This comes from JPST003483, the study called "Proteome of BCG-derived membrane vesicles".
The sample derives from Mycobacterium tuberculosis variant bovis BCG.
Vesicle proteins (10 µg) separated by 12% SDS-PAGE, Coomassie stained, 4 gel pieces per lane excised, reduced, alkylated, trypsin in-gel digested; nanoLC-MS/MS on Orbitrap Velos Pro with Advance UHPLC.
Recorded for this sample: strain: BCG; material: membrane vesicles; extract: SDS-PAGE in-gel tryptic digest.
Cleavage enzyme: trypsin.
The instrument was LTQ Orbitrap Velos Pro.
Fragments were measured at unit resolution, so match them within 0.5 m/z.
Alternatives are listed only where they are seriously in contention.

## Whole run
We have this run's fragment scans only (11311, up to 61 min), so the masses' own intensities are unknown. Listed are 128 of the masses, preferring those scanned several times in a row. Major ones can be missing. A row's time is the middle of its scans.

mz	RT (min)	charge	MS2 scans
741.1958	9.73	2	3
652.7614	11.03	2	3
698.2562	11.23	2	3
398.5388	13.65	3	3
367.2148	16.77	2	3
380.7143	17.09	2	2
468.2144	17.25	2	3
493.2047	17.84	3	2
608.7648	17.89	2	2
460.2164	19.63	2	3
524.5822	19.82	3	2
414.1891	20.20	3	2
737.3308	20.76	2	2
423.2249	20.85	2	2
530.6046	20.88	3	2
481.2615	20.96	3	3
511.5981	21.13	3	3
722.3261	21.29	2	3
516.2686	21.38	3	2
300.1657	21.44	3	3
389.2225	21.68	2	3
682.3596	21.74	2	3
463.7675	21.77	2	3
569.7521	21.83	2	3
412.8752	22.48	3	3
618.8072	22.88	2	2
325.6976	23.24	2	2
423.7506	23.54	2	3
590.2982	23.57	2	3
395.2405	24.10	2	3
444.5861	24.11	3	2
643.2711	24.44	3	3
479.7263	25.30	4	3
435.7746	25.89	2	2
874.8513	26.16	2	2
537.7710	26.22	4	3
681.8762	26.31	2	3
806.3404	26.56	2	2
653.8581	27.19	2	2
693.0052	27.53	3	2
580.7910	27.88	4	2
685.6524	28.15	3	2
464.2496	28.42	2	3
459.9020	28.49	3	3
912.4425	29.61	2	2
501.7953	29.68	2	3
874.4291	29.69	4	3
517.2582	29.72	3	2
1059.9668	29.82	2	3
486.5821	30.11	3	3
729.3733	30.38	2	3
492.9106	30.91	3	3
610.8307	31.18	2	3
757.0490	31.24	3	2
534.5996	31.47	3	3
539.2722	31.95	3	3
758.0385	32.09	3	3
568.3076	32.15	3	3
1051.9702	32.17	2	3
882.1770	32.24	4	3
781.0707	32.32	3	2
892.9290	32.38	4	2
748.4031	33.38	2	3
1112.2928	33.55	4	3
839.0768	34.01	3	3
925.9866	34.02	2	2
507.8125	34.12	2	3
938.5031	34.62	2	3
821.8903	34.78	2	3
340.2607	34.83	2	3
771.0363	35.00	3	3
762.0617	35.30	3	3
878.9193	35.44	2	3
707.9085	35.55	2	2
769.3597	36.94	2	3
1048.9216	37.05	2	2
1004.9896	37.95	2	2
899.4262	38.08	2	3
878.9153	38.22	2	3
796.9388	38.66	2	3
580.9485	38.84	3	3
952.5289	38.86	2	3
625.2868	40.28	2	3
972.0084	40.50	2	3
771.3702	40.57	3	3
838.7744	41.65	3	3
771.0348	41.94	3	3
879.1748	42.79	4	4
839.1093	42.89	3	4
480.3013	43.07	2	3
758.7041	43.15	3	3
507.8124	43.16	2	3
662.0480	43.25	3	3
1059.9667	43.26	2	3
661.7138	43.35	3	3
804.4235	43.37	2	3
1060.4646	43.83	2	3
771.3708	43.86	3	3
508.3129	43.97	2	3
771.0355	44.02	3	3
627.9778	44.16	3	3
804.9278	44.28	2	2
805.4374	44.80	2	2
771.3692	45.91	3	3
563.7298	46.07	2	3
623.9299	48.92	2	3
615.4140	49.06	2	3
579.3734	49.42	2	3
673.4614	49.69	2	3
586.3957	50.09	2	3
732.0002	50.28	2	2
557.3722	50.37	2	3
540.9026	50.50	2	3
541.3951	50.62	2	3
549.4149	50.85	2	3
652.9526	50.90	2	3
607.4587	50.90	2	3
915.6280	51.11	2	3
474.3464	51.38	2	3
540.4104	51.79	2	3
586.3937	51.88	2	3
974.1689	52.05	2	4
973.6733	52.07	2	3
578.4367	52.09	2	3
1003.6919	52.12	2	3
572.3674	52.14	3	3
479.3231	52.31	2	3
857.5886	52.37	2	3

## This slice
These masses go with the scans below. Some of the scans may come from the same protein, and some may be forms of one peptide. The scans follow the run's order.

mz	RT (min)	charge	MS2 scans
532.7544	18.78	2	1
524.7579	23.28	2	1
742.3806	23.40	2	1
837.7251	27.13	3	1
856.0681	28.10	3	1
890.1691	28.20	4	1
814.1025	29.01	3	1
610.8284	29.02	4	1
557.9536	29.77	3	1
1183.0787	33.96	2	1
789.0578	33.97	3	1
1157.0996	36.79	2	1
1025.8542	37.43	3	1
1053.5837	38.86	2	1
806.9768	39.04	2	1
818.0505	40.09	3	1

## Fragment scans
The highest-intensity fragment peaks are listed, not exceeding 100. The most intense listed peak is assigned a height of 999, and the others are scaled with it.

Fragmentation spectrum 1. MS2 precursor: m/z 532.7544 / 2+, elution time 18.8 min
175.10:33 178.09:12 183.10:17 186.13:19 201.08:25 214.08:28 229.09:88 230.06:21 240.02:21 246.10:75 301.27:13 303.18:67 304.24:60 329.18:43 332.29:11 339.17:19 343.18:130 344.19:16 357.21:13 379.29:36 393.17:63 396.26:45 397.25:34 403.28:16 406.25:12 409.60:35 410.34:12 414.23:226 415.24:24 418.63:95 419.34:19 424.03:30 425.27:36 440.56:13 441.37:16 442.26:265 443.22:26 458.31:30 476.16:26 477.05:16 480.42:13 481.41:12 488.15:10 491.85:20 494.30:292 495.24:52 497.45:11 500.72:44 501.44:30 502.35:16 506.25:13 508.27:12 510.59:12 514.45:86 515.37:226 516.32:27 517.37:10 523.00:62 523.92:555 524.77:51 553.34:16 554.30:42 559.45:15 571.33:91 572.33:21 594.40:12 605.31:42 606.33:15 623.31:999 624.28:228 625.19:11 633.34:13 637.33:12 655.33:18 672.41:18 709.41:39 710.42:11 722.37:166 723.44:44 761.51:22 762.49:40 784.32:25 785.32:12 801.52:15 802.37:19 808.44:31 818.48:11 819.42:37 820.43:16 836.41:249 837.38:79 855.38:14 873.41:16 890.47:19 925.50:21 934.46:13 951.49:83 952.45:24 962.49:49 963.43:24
Matched peaks:
- y1 +R, 175.10
- y2 +A, 246.10
- y3 +M(+15.99), 393.17
- y4 +T, 494.30
- y5 +E, 623.31
- y6 +V, 722.37
- y7 +N, 836.41
- y7^2, 418.63
- y8 +D, 951.49
- b2 +ID, 229.09
- b3 +N, 343.18
- b4 +V, 442.26
- b5 +E, 571.33
- y5-H2O, 605.31
- b4-NH3, 425.27
- b5-NH3, 554.30
- a2, 201.08
- a4, 414.23
- precursor-H2O^2, 523.92
- b4+i, 443.22
- y4+i, 495.24
- b5+i, 572.33
- y5-H2O+i, 606.33
- y5+i, 624.28
- y6+i, 723.44
- y7+i, 837.38
- y8+i, 952.45
Putative IDs:
#1 IDNVETM(+15.99)AR (prob. 99%)

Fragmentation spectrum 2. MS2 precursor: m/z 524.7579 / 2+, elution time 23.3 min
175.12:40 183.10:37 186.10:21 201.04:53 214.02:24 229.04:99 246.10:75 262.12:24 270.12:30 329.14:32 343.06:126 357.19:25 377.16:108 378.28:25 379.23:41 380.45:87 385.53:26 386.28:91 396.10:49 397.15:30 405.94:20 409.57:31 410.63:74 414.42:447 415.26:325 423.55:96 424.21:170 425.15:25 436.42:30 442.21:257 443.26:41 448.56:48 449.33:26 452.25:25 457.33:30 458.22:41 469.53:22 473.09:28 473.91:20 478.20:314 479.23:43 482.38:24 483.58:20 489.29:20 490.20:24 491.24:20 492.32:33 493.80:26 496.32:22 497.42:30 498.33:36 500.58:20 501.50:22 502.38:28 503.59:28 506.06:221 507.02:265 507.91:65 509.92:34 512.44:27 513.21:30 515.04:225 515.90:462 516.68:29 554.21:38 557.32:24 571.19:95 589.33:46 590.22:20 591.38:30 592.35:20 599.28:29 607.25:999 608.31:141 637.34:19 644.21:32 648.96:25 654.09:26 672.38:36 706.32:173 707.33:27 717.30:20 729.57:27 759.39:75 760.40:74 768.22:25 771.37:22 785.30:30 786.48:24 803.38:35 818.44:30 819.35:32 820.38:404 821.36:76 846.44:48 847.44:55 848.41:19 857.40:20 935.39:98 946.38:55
Against scan 1, the neutral mass is about 15.99 Da lighter. Recurring here: scan 1's b2, b3, b4, b5, y1 and y2. Moved by the same mass: scan 1's y3 to 377.16, y4 to 478.20, y5 to 607.25, y6 to 706.32, y7 to 820.38.
Matched peaks:
- y1 +R, 175.12
- y2 +A, 246.10
- y3 +M, 377.16
- y4 +T, 478.20
- y5 +E, 607.25
- y6 +V, 706.32
- y7 +N, 820.38
- y8 +D, 935.39
- b2 +ID, 229.04
- b3 +N, 343.06
- b4 +V, 442.21
- b5 +E, 571.19
- b6 +T, 672.38
- b4-H2O, 424.21
- b5-NH3, 554.21
- b7-H2O, 785.30
- b8-NH3, 857.40
- a2, 201.04
- precursor-H2O^2, 515.90
- y3+i, 378.28
- b4+i, 443.26
- y4+i, 479.23
- y5+i, 608.31
- y6+i, 707.33
- y7+i, 821.36
Putative IDs:
#1 IDNVETMAR (prob. 99%)

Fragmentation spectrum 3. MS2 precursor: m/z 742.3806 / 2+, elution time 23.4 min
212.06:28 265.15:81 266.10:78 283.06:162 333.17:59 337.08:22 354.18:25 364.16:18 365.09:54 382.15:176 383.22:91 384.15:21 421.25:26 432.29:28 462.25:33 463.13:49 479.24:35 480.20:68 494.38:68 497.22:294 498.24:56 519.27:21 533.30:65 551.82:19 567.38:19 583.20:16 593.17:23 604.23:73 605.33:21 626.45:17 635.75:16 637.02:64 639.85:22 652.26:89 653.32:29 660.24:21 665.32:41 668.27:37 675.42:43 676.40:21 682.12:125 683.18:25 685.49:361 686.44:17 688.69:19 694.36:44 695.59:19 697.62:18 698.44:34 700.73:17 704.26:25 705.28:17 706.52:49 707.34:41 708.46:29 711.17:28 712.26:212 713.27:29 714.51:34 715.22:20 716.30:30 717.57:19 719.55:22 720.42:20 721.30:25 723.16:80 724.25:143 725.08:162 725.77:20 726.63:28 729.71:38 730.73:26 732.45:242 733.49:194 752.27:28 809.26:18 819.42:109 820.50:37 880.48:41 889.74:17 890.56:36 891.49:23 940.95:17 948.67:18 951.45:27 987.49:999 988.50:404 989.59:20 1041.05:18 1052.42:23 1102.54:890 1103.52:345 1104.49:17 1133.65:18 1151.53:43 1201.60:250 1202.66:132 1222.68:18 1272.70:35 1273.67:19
Matched peaks:
- y3 +ASR, 333.17
- y4 +V, 432.29
- y5 +T, 533.30
- y6 +A, 604.23
- y7 +A, 675.42
- y8 +G, 732.45
- y9 +S, 819.42
- y10 +A, 890.56
- y11 +P, 987.49
- y12 +D, 1102.54
- y13 +V, 1201.60
- y14 +A, 1272.70
- y15^2 +P, 685.49
- b2 +NP, 212.06
- b3 +A, 283.06
- b4 +V, 382.15
- b5 +D, 497.22
- b7 +PA, 665.32
- b8 +S, 752.27
- b10 +GA, 880.48
- b11 +A, 951.45
- b12 +T, 1052.42
- b13 +V, 1151.53
- b3-H2O, 265.15
- b4-NH3, 365.09
- b5-H2O, 479.24
- b5-NH3, 480.20
- a4, 354.18
- a8, 724.25
- b5+i, 498.24
- y6+i, 605.33
- y7+i, 676.40
- y9+i, 820.50
- y10+i, 891.49
- y11+i, 988.50
- y12+i, 1103.52
- y13+i, 1202.66
- y14+i, 1273.67
Putative IDs:
#1 NPAVDPASGAATVASR (prob. 99%)

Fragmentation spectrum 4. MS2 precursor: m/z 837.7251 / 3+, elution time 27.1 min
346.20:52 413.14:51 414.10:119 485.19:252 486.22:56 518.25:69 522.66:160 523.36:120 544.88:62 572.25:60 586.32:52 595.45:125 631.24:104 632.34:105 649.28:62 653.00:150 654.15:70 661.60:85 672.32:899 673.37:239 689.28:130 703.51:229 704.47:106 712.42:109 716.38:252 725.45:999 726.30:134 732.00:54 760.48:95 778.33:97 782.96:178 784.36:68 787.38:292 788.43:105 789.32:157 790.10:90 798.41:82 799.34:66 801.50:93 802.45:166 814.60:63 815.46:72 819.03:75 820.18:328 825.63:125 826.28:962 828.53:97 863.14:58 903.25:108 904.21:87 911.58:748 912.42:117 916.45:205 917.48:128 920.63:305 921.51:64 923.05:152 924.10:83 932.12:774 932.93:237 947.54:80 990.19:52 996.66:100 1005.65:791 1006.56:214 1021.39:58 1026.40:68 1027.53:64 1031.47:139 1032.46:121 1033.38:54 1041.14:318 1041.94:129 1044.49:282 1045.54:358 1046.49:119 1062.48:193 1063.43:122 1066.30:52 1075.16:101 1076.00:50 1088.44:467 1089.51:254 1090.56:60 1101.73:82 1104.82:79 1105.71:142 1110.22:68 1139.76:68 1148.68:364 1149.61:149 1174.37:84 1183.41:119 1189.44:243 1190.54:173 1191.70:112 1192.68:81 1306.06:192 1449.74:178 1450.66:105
Matched peaks:
- y3 +AQK, 346.20
- y6 +PQT, 672.32
- y7 +D, 787.38
- y8 +E, 916.45
- y9 +D, 1031.47
- y10 +G, 1088.44
- y10^2, 544.88
- y11 +T, 1189.44
- y11^2, 595.45
- y13 +PY, 1449.74
- y13^2, 725.45
- y14^2 +D, 782.96
- y16^2 +LK, 903.25
- y17^2 +G, 932.12
- y18^2 +F, 1005.65
- y19^2 +A, 1041.14
- y21^2 +SQ, 1148.68
- b6, 649.28
- b9 +GLK, 947.54
- b10 +D, 1062.48
- b13^2 +PYT, 712.42
- b15^2 +GD, 798.41
- b16^2 +E, 863.14
- b17^2 +D, 920.63
- y11-H2O^2, 586.32
- b4-H2O, 413.14
- b4-NH3, 414.10
- b5-NH3, 485.19
- b6-H2O, 631.24
- b7-NH3, 689.28
- b10-H2O, 1044.49
- b10-NH3, 1045.54
- b17-H2O^2, 911.58
- b5-NH3+i, 486.22
- y6+i, 673.37
- y7+i, 788.43
- y8+i, 917.48
- b10-NH3+i, 1046.49
- b10+i, 1063.43
- y10+i, 1089.51
- y11+i, 1190.54
- y13+i, 1450.66
Putative IDs:
#1 QSSQAFGLKDPYTGDEDPQTAQK (prob. 99%)

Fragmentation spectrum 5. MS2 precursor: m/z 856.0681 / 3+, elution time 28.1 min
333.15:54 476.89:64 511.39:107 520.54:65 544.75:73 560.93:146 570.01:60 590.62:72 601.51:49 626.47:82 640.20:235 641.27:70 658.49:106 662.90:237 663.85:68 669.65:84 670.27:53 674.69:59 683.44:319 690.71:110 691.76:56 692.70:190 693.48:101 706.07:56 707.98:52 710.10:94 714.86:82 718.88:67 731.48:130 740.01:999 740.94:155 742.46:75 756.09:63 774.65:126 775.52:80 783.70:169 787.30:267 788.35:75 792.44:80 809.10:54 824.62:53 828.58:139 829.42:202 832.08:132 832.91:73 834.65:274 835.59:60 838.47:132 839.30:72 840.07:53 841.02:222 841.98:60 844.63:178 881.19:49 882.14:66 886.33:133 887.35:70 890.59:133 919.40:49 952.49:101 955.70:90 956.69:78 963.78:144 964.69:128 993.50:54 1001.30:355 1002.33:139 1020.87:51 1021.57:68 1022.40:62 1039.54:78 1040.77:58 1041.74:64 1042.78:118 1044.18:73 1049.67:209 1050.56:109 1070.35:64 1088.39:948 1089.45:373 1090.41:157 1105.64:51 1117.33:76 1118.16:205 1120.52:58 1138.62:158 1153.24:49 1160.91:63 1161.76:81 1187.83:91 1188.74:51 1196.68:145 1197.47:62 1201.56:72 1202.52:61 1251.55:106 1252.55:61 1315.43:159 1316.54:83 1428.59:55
Matched peaks:
- y3 +SAR, 333.15
- y6 +MC(+57.02)M(+31.99), 787.30
- y7 +V, 886.33
- y8 +D, 1001.30
- y9 +S, 1088.39
- y10 +I, 1201.56
- y11 +N, 1315.43
- y11^2, 658.49
- y12 +I, 1428.59
- y12^2, 714.86
- b10, 952.49
- b11 +S, 1039.54
- b12 +V, 1138.62
- b12^2, 570.01
- b13 +I, 1251.55
- b13^2, 626.47
- b14^2 +N, 683.44
- b15^2 +I, 740.01
- b16^2 +S, 783.70
- b17^2 +D, 841.02
- b18^2 +V, 890.59
- b23^2, 1196.68
- y9-H2O, 1070.35
- b12-H2O, 1120.52
- b12-H2O^2, 560.93
- b17-H2O^2, 832.08
- y6+i, 788.35
- y7+i, 887.35
- y9+i, 1089.45
- y10+i, 1202.52
- b13+i, 1252.55
- y11+i, 1316.54
Putative IDs:
#1 AIVHAANM(+15.99)GASVINISDVMC(+57.02)M(+31.99)SAR (prob. 55%)
#2 AIVHAANM(+15.99)GASVINISDVM(+31.99)C(+57.02)MSAR (prob. 35%)
The site of the modification is ambiguous.

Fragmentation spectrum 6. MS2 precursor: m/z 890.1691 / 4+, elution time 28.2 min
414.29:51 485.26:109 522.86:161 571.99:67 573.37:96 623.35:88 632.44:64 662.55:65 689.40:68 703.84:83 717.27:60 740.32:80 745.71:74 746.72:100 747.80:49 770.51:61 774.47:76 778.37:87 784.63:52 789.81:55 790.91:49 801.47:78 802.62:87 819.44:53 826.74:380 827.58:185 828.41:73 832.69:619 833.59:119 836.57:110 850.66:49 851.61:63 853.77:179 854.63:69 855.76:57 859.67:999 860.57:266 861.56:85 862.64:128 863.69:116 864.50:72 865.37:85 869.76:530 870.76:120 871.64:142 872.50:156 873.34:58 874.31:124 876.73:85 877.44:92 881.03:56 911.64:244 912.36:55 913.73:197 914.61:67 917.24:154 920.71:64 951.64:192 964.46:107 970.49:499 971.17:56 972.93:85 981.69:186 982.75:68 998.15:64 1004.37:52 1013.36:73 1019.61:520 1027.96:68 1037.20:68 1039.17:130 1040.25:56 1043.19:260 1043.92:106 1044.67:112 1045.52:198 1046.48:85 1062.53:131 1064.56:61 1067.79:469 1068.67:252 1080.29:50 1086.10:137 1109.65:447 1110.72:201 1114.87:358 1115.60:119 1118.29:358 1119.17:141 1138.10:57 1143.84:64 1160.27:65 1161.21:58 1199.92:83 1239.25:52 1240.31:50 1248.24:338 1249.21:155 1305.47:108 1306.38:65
Matched peaks:
- y5, 623.35
- y7 +NV, 836.57
- y9 +ID, 1064.56
- y15^2, 859.67
- y16^2 +D, 917.24
- y17^2 +E, 981.69
- y18^2 +D, 1039.17
- y19^2 +G, 1067.79
- y20^2 +T, 1118.29
- y21^2 +Y, 1199.92
- y22^2 +P, 1248.24
- y22^3, 832.69
- y24^3 +KD, 913.73
- y26^3 +GL, 970.49
- y27^3 +F, 1019.61
- y30^3 +SQA, 1114.87
- b8, 819.44
- b10 +KD, 1062.53
- b24^3, 869.76
- b5-NH3, 485.26
- b8-H2O, 801.47
- b10-NH3, 1045.52
- b17-H2O^2, 911.64
- y23^2 or b12-NH3, 1305.47
- b10-NH3+i, 1046.48
Putative IDs:
#1 QSSQAFGLKDPYTGDEDPQTAQKIDNVETM(+15.99)AR picked at isotope +1 (prob. 95%)

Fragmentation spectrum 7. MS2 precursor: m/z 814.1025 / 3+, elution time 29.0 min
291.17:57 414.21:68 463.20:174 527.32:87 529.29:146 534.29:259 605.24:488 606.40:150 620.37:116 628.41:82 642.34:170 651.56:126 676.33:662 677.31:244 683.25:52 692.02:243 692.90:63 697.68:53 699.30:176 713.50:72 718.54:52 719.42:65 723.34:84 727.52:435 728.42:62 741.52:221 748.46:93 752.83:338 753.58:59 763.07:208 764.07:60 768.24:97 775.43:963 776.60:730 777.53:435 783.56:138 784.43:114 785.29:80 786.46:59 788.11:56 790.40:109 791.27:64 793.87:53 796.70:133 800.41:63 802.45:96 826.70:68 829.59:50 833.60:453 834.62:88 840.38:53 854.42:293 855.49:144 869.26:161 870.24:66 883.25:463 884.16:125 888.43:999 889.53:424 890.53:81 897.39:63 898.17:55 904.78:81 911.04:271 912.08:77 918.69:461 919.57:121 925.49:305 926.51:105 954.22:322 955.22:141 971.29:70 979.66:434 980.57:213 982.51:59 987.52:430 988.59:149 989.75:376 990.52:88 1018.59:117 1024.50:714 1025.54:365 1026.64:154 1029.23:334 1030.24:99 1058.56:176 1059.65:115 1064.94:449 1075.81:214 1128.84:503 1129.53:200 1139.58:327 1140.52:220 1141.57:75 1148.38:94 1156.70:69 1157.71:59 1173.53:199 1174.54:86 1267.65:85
Matched peaks:
- y3 +GSK, 291.17
- y5 +GD, 463.20
- y6 +A, 534.29
- y7 +A, 605.24
- y8 +A, 676.33
- y9 +V, 775.43
- y10 +I, 888.43
- y11 +V, 987.52
- y12 +A, 1058.56
- y13 +D, 1173.53
- y14^2 +K, 651.56
- y17^2 +AVD, 793.87
- y18^2 +A, 829.59
- y19^2 +Y, 911.04
- y20^2 +H, 979.66
- y21^2 +V, 1029.23
- y22^2 +A, 1064.94
- y24^2 +GA, 1128.84
- y24^3, 752.83
- b7, 620.37
- b9 +YA, 854.42
- b10 +A, 925.49
- b11 +V, 1024.50
- b12 +D, 1139.58
- b13 +K, 1267.65
- b14^2 +D, 692.02
- b15^2 +A, 727.52
- b17^2 +VI, 833.60
- b18^2 +V, 883.25
- b19^2 +A, 918.69
- b20^2 +A, 954.22
- b21^2 +A, 989.75
- b23^2 +GD, 1075.81
- b15-H2O^2, 718.54
- y7+i, 606.40
- y8+i, 677.31
- b9+i, 855.49
- y10+i, 889.53
- b10+i, 926.51
- y11+i, 988.59
- b11+i, 1025.54
- y12+i, 1059.65
- b12+i, 1140.52
- y13+i, 1174.54
Putative IDs:
#1 ALGAAVHYAAVDKDAVIVAAAGDGSK (prob. 99%)

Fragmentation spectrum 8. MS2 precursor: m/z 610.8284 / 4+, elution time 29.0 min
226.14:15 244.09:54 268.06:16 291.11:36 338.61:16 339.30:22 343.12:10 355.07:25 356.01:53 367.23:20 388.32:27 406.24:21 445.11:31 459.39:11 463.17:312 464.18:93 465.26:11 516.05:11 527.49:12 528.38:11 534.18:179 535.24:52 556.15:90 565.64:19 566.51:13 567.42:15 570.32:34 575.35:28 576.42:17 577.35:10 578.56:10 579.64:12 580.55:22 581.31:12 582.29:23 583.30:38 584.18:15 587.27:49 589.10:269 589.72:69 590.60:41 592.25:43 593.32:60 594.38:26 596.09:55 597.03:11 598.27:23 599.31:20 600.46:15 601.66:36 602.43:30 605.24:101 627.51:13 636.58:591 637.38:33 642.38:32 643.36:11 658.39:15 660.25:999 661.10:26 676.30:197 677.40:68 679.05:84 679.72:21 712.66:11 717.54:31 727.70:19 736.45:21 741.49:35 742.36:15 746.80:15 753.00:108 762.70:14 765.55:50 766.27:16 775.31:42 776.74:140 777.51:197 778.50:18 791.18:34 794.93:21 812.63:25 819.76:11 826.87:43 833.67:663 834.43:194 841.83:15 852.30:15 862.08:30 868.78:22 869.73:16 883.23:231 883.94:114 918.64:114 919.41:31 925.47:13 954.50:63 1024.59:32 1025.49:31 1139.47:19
The same neutral mass as scan 7, at another charge and at about the same time. Recurring here: that scan's b19^2, y3, y5, y6, y7, y8, y9 and y24^3.
Matched peaks:
- y3 +GSK, 291.11
- y4 +D, 406.24
- y5 +G, 463.17
- y6 +A, 534.18
- y7 +A, 605.24
- y8 +A, 676.30
- y9 +V, 775.31
- y24^3, 753.00
- b11, 1024.59
- b16^2, 776.74
- b17^2 +I, 833.67
- b17^3, 556.15
- b18^2 +V, 883.23
- b18^3, 589.10
- b19^2 +A, 918.64
- b20^3 +A, 636.58
- b21^3 +A, 660.25
- b22^3 +G, 679.05
- y5+i, 464.18
- y6+i, 535.24
- y8+i, 677.40
Putative IDs:
#1 ALGAAVHYAAVDKDAVIVAAAGDGSK (prob. 99%)

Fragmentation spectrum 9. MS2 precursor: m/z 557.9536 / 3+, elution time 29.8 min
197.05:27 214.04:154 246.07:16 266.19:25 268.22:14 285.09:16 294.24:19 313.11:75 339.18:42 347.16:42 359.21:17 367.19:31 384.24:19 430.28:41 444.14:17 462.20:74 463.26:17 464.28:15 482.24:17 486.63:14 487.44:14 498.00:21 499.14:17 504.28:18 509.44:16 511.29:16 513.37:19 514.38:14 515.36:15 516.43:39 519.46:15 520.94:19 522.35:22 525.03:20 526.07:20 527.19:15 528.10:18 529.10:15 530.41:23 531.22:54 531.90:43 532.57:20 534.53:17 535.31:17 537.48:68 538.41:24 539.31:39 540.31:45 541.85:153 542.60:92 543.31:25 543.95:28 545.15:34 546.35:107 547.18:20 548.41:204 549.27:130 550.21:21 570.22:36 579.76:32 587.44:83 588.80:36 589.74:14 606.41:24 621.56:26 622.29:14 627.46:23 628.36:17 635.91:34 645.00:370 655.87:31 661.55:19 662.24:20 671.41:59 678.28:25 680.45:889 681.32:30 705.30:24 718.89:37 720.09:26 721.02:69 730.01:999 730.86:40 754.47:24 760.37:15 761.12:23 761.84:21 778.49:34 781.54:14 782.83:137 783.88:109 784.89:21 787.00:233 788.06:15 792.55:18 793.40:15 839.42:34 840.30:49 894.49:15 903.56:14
Matched peaks:
- y5, 531.22
- y6 +F, 678.28
- y11^2, 587.44
- y12^2 +D, 645.00
- y13^2 +A, 680.45
- y14^2 +V, 730.01
- y15^2 +N, 787.00
- b2 +VN, 214.04
- b3 +V, 313.11
- b6 +ADA, 570.22
Putative IDs:
#1 VNVADAAHTDFTAIAR (prob. 99%)

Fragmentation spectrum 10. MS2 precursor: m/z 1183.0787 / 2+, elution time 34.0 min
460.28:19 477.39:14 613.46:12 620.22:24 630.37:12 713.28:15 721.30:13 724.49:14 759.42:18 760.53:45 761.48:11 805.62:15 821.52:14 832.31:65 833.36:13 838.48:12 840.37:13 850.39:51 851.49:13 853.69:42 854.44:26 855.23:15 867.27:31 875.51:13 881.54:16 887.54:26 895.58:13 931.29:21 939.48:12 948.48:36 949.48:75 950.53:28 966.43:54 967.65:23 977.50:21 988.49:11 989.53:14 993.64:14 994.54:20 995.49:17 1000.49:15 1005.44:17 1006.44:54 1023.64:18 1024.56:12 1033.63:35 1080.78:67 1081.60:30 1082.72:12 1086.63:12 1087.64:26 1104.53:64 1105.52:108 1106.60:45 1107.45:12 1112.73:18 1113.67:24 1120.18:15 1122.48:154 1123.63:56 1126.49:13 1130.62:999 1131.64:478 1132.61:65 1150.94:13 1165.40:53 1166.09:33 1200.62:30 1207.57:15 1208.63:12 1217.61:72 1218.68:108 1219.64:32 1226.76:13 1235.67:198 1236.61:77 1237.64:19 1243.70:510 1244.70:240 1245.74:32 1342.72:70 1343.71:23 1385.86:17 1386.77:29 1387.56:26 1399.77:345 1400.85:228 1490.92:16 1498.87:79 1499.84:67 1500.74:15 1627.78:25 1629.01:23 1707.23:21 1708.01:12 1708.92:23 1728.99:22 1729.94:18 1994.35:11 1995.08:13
Matched peaks:
- y6, 760.53
- y7 +D, 875.51
- y9 +GT, 1033.63
- y10 +P, 1130.62
- y11 +L, 1243.70
- y12 +V, 1342.72
- y13 +G, 1399.77
- y14 +V, 1498.87
- y15 +E, 1627.78
- y16 +T, 1728.99
- b7, 867.27
- b8 +V, 966.43
- b10 +GV, 1122.48
- b11 +L, 1235.67
- y10-NH3, 1113.67
- b5-NH3, 620.22
- b7-NH3, 850.39
- b8-H2O, 948.48
- b8-NH3, 949.48
- b9-NH3, 1006.44
- b10-H2O, 1104.53
- b10-NH3, 1105.52
- b11-H2O, 1217.61
- b11-NH3, 1218.68
- y6+i, 761.48
- b7-NH3+i, 851.49
- b8-NH3+i, 950.53
- b10-NH3+i, 1106.60
- b10+i, 1123.63
- y10+i, 1131.64
- b11-NH3+i, 1219.64
- b11+i, 1236.61
- y11+i, 1244.70
- y12+i, 1343.71
- y13+i, 1400.85
- y14+i, 1499.84
- y16+i, 1729.94
Putative IDs:
#1 QNAYC(+57.02)TEVGVLPGTDFQLQPK (prob. 99%)

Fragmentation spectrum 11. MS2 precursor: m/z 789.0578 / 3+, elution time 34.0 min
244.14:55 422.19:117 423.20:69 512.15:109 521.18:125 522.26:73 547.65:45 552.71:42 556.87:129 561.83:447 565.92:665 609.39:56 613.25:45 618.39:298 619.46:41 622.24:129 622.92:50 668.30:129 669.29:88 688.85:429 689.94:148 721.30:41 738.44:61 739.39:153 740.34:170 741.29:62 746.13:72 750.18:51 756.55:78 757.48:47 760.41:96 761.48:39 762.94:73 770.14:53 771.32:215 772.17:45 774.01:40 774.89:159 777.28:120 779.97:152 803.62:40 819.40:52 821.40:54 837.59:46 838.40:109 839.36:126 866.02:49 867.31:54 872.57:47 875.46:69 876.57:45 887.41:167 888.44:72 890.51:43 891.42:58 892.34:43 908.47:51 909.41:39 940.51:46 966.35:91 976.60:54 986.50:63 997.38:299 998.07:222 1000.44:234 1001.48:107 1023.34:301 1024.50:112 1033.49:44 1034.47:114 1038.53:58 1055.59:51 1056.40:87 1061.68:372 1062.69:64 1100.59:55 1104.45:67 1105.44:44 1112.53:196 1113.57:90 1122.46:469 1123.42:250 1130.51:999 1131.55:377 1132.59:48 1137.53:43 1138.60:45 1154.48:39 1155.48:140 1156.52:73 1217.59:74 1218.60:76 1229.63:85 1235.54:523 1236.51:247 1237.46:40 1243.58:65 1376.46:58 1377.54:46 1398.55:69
Same neutral mass as scan 10, at another charge and at about the same time. Shared peaks include scan 10's b8, b10, b11, y6, y7, y9, y10 and y11.
Matched peaks:
- y2 +PK, 244.14
- y6, 760.41
- y7 +D, 875.46
- y8 +T, 976.60
- y9 +G, 1033.49
- y10 +P, 1130.51
- y10^2, 565.92
- y11 +L, 1243.58
- y11^2, 622.24
- b6, 738.44
- b7 +E, 867.31
- b8 +V, 966.35
- b9 +G, 1023.34
- b10 +V, 1122.46
- b10^2, 561.83
- b11 +L, 1235.54
- b11^2, 618.39
- b18^2, 997.38
- b19^2 +Q, 1061.68
- y10-H2O, 1112.53
- y10-H2O^2, 556.87
- b6-NH3, 721.30
- b10-H2O, 1104.45
- a7, 839.36
- y6+i, 761.48
- y7+i, 876.57
- b9+i, 1024.50
- y10-H2O+i, 1113.57
- b10+i, 1123.42
- y10+i, 1131.55
- b11+i, 1236.51
Putative IDs:
#1 QNAYC(+57.02)TEVGVLPGTDFQLQPK (prob. 99%)

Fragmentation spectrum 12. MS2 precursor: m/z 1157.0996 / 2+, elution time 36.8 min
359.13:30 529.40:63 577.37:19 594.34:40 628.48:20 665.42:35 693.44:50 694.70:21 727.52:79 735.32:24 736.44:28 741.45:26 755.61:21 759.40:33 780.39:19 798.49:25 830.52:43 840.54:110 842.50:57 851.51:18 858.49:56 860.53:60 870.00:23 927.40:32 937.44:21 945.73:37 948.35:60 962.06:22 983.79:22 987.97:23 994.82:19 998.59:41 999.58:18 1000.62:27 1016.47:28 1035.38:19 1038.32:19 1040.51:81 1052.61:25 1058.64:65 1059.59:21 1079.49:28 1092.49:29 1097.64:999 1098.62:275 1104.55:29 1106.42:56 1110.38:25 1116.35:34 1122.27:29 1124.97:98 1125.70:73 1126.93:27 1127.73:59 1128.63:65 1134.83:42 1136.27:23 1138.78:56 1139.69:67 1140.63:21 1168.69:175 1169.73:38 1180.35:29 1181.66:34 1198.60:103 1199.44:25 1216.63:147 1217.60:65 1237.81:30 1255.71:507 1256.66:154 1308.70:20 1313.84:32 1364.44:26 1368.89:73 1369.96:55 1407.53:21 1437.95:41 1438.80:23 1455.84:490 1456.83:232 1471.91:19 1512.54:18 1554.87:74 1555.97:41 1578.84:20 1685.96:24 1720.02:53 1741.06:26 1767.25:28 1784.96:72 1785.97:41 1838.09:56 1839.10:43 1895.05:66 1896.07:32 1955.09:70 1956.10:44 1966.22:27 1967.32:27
Matched peaks:
- y3 +SPR, 359.13
- y5 +GL, 529.40
- y6 +V, 628.48
- y7 +V, 727.52
- y8 +D, 842.50
- y10 +GT, 1000.62
- y11 +P, 1097.64
- y12 +A, 1168.69
- y13 +S, 1255.71
- y14 +I, 1368.89
- y15 +S, 1455.84
- y16 +V, 1554.87
- y17 +W, 1741.06
- y18 +P, 1838.09
- y19 +G, 1895.05
- y20 +A, 1966.22
- b7, 759.40
- b8 +V, 858.49
- b10 +SI, 1058.64
- b12 +SA, 1216.63
- b13 +P, 1313.84
- b15 +GT, 1471.91
- b17 +DV, 1685.96
- b18 +V, 1784.96
- b20 +GL, 1955.09
- y13-H2O, 1237.81
- b7-H2O, 741.45
- b8-H2O, 840.54
- b9-H2O, 927.40
- b10-H2O, 1040.51
- b12-H2O, 1198.60
- a8, 830.52
- b10+i, 1059.59
- y11+i, 1098.62
- y12+i, 1169.73
- b12-H2O+i, 1199.44
- b12+i, 1217.60
- y13+i, 1256.66
- y14+i, 1369.96
- y15+i, 1456.83
- y16+i, 1555.97
- b18+i, 1785.97
- y18+i, 1839.10
- y19+i, 1896.07
- b20+i, 1956.10
- y20+i, 1967.32
Putative IDs:
#1 M(+15.99)SIAGPWVSISAPGTDVVGLSPR (prob. 99%)

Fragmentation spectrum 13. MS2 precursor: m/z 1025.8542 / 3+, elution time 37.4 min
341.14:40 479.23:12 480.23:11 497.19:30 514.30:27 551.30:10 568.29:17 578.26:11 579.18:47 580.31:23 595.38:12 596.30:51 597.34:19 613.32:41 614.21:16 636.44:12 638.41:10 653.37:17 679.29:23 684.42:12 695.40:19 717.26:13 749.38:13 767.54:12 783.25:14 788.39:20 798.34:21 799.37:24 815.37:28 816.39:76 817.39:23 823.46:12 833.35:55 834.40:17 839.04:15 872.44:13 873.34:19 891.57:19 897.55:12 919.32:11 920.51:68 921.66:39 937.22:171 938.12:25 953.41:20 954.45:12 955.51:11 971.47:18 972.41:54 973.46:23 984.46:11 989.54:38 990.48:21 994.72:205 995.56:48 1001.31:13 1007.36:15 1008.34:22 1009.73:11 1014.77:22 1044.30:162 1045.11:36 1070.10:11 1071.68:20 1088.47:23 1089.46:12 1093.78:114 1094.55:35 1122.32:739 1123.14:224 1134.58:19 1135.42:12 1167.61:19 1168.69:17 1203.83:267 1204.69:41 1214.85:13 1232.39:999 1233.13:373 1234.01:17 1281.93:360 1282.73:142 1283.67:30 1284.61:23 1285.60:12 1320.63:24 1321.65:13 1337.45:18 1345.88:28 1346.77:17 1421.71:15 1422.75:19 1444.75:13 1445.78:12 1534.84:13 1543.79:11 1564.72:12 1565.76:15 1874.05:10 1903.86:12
Matched peaks:
- y3 +PPK, 341.14
- y9, 920.51
- y12 +WDV, 1320.63
- y18^2, 937.22
- y19^2 +D, 994.72
- y20^2 +V, 1044.30
- y21^2 +V, 1093.78
- y22^2 +G, 1122.32
- y23^2 +Y, 1203.83
- y24^2 +G, 1232.39
- y25^2 +V, 1281.93
- y26^2 +Q, 1345.88
- b5, 514.30
- b6 +V, 613.32
- b8 +GY, 833.35
- b10 +GV, 989.54
- b11 +V, 1088.47
- b5-NH3, 497.19
- b6-NH3, 596.30
- b8-H2O, 815.37
- b8-NH3, 816.39
- b10-NH3, 972.41
- b6-NH3+i, 597.34
- b6+i, 614.21
- b8-NH3+i, 817.39
- b8+i, 834.40
- y9+i, 921.66
- b10-NH3+i, 973.46
- b10+i, 990.48
- b11+i, 1089.46
- y12+i, 1321.65
Putative IDs:
#1 GVDNQVGYGVVDPVAALTWDVPKGPAEPPK (prob. 90%)

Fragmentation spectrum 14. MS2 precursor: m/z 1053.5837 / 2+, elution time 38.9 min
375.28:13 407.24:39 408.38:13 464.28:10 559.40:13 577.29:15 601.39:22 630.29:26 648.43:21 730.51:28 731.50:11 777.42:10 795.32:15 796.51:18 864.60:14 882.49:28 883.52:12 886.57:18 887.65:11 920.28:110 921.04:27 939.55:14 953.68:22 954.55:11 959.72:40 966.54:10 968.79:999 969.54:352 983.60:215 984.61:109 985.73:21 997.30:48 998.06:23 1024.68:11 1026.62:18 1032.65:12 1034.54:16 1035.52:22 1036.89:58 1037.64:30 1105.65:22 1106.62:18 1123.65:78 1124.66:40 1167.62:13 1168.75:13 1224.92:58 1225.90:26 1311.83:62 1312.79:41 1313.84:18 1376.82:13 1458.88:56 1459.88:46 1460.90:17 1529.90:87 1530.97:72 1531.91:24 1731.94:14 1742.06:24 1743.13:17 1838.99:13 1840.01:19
Matched peaks:
- y3 +SIR, 375.28
- y5 +II, 601.39
- y6 +E, 730.51
- y8 +GV, 886.57
- y9 +P, 983.60
- y12 +GIA, 1224.92
- y13 +S, 1311.83
- y14 +F, 1458.88
- y15 +A, 1529.90
- y17 +PD, 1742.06
- y18^2 +P, 920.28
- y19^2 +P, 968.79
- y20^2 +G, 997.30
- b7, 648.43
- b9 +FS, 882.49
- b10 +G, 939.55
- b12 +IA, 1123.65
- b15 +PGV, 1376.82
- b18 +EII, 1731.94
- y10-NH3, 1037.64
- y19-H2O^2, 959.72
- b7-H2O, 630.29
- b8-H2O, 777.42
- b11-H2O, 1034.54
- b11-NH3, 1035.52
- b12-H2O, 1105.65
- y6+i, 731.50
- b9+i, 883.52
- y8+i, 887.65
- y9+i, 984.61
- b12-H2O+i, 1106.62
- b12+i, 1124.66
- y12+i, 1225.90
- y13+i, 1312.79
- y14+i, 1459.88
- y15+i, 1530.97
- y17+i, 1743.13
Putative IDs:
#1 LGPPPDAFSGIAPGVEIISIR (prob. 99%)

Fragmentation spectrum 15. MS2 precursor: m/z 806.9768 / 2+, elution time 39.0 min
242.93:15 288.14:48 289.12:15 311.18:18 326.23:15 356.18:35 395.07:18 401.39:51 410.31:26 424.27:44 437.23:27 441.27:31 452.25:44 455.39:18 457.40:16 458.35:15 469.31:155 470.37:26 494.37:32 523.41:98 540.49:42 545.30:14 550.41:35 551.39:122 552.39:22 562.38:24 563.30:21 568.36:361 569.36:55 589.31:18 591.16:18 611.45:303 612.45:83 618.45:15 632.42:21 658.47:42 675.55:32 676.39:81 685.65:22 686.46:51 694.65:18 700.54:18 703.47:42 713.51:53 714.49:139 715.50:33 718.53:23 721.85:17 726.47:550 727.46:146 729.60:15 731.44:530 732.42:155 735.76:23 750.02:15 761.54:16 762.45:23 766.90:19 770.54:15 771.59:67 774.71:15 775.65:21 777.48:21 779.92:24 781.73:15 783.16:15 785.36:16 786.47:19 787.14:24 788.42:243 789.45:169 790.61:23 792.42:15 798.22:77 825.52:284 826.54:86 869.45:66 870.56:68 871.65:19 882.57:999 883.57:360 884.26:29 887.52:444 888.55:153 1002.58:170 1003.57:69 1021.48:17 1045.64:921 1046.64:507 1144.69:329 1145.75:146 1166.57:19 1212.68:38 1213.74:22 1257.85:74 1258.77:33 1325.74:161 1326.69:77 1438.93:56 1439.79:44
Matched peaks:
- y2 +LR, 288.14
- y3 +I, 401.39
- y5 +PL, 611.45
- y6 +D, 726.47
- y7 +V, 825.52
- y8 +G, 882.57
- y9 +Y, 1045.64
- y9^2, 523.41
- y10 +V, 1144.69
- y11 +L, 1257.85
- b4, 356.18
- b5 +L, 469.31
- b6 +V, 568.36
- b7 +Y, 731.44
- b8 +G, 788.42
- b9 +V, 887.52
- b10 +D, 1002.58
- b12 +PL, 1212.68
- b13 +I, 1325.74
- b14 +L, 1438.93
- b5-NH3, 452.25
- b6-H2O, 550.41
- b6-NH3, 551.39
- b7-H2O, 713.51
- b7-NH3, 714.49
- b9-H2O, 869.45
- b9-NH3, 870.56
- a5, 441.27
- a6, 540.49
- a7, 703.47
- b5+i, 470.37
- b6-NH3+i, 552.39
- b6+i, 569.36
- y5+i, 612.45
- b7-NH3+i, 715.50
- y6+i, 727.46
- b7+i, 732.42
- y7+i, 826.54
- b9-NH3+i, 871.65
- y8+i, 883.57
- b9+i, 888.55
- b10+i, 1003.57
- y9+i, 1046.64
- y10+i, 1145.75
- b12+i, 1213.74
- y11+i, 1258.77
- b13+i, 1326.69
- b14+i, 1439.79
Putative IDs:
#1 GGQLLVYGVDPLILR (prob. 99%)

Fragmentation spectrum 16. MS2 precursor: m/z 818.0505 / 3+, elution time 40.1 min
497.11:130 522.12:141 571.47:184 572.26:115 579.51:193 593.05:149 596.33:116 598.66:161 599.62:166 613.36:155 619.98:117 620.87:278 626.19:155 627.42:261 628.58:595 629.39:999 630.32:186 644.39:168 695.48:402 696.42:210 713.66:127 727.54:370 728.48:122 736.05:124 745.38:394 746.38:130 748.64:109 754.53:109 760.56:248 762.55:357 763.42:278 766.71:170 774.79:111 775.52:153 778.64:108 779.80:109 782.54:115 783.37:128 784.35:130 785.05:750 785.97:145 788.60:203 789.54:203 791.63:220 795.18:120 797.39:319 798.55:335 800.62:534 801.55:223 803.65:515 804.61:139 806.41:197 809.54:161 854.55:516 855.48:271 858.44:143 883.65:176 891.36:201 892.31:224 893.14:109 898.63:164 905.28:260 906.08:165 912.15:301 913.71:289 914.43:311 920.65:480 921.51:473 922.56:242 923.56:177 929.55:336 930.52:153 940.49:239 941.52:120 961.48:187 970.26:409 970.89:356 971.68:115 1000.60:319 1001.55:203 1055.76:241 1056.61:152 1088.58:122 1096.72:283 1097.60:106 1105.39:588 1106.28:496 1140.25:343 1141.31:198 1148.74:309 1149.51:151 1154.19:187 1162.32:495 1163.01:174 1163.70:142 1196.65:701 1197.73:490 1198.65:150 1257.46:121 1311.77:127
Matched peaks: -
Putative IDs: not identified

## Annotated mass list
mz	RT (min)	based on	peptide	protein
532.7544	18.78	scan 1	IDNVETM(+15.99)AR	mycP5
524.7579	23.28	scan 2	IDNVETMAR	mycP5
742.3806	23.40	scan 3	NPAVDPASGAATVASR	Lipoprotein LppL (A0AB73YZJ9)
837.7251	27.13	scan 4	QSSQAFGLKDPYTGDEDPQTAQK	mycP5
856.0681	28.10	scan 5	AIVHAANM(+15.99)GASVINISDVMC(+57.02)M(+31.99)SAR (site uncertain)	mycP5
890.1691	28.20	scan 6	QSSQAFGLKDPYTGDEDPQTAQKIDNVETM(+15.99)AR picked at isotope +1	mycP5
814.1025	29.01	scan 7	ALGAAVHYAAVDKDAVIVAAAGDGSK	mycP5
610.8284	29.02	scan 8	ALGAAVHYAAVDKDAVIVAAAGDGSK	mycP5
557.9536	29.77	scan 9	VNVADAAHTDFTAIAR	Lipoprotein LppL (A0AB73YZJ9)
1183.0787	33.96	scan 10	QNAYC(+57.02)TEVGVLPGTDFQLQPK	mycP5
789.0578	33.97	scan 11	QNAYC(+57.02)TEVGVLPGTDFQLQPK	mycP5
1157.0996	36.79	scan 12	M(+15.99)SIAGPWVSISAPGTDVVGLSPR	mycP5
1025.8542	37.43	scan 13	GVDNQVGYGVVDPVAALTWDVPKGPAEPPK	mycP5
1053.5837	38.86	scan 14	LGPPPDAFSGIAPGVEIISIR	mycP5
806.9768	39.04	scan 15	GGQLLVYGVDPLILR	Lipoprotein LppL (A0AB73YZJ9)
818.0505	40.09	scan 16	no label	-

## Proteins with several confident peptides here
- Scans 1, 2, 4, 5, 6, 7, 8, 10, 11, 12, 13 and 14: 9 peptides of Mycosin-5 (mycP5, O53945). These scans cover residues 64-84, 262-338, 345-370, 422-444 and 505-534 of its 585 residues.
- Scans 3, 9 and 15: 3 peptides of Lipoprotein LppL (DSJ38_08105, A0AB73YZJ9). These scans cover residues 146-161, 182-197 and 261-275 of its 358 residues.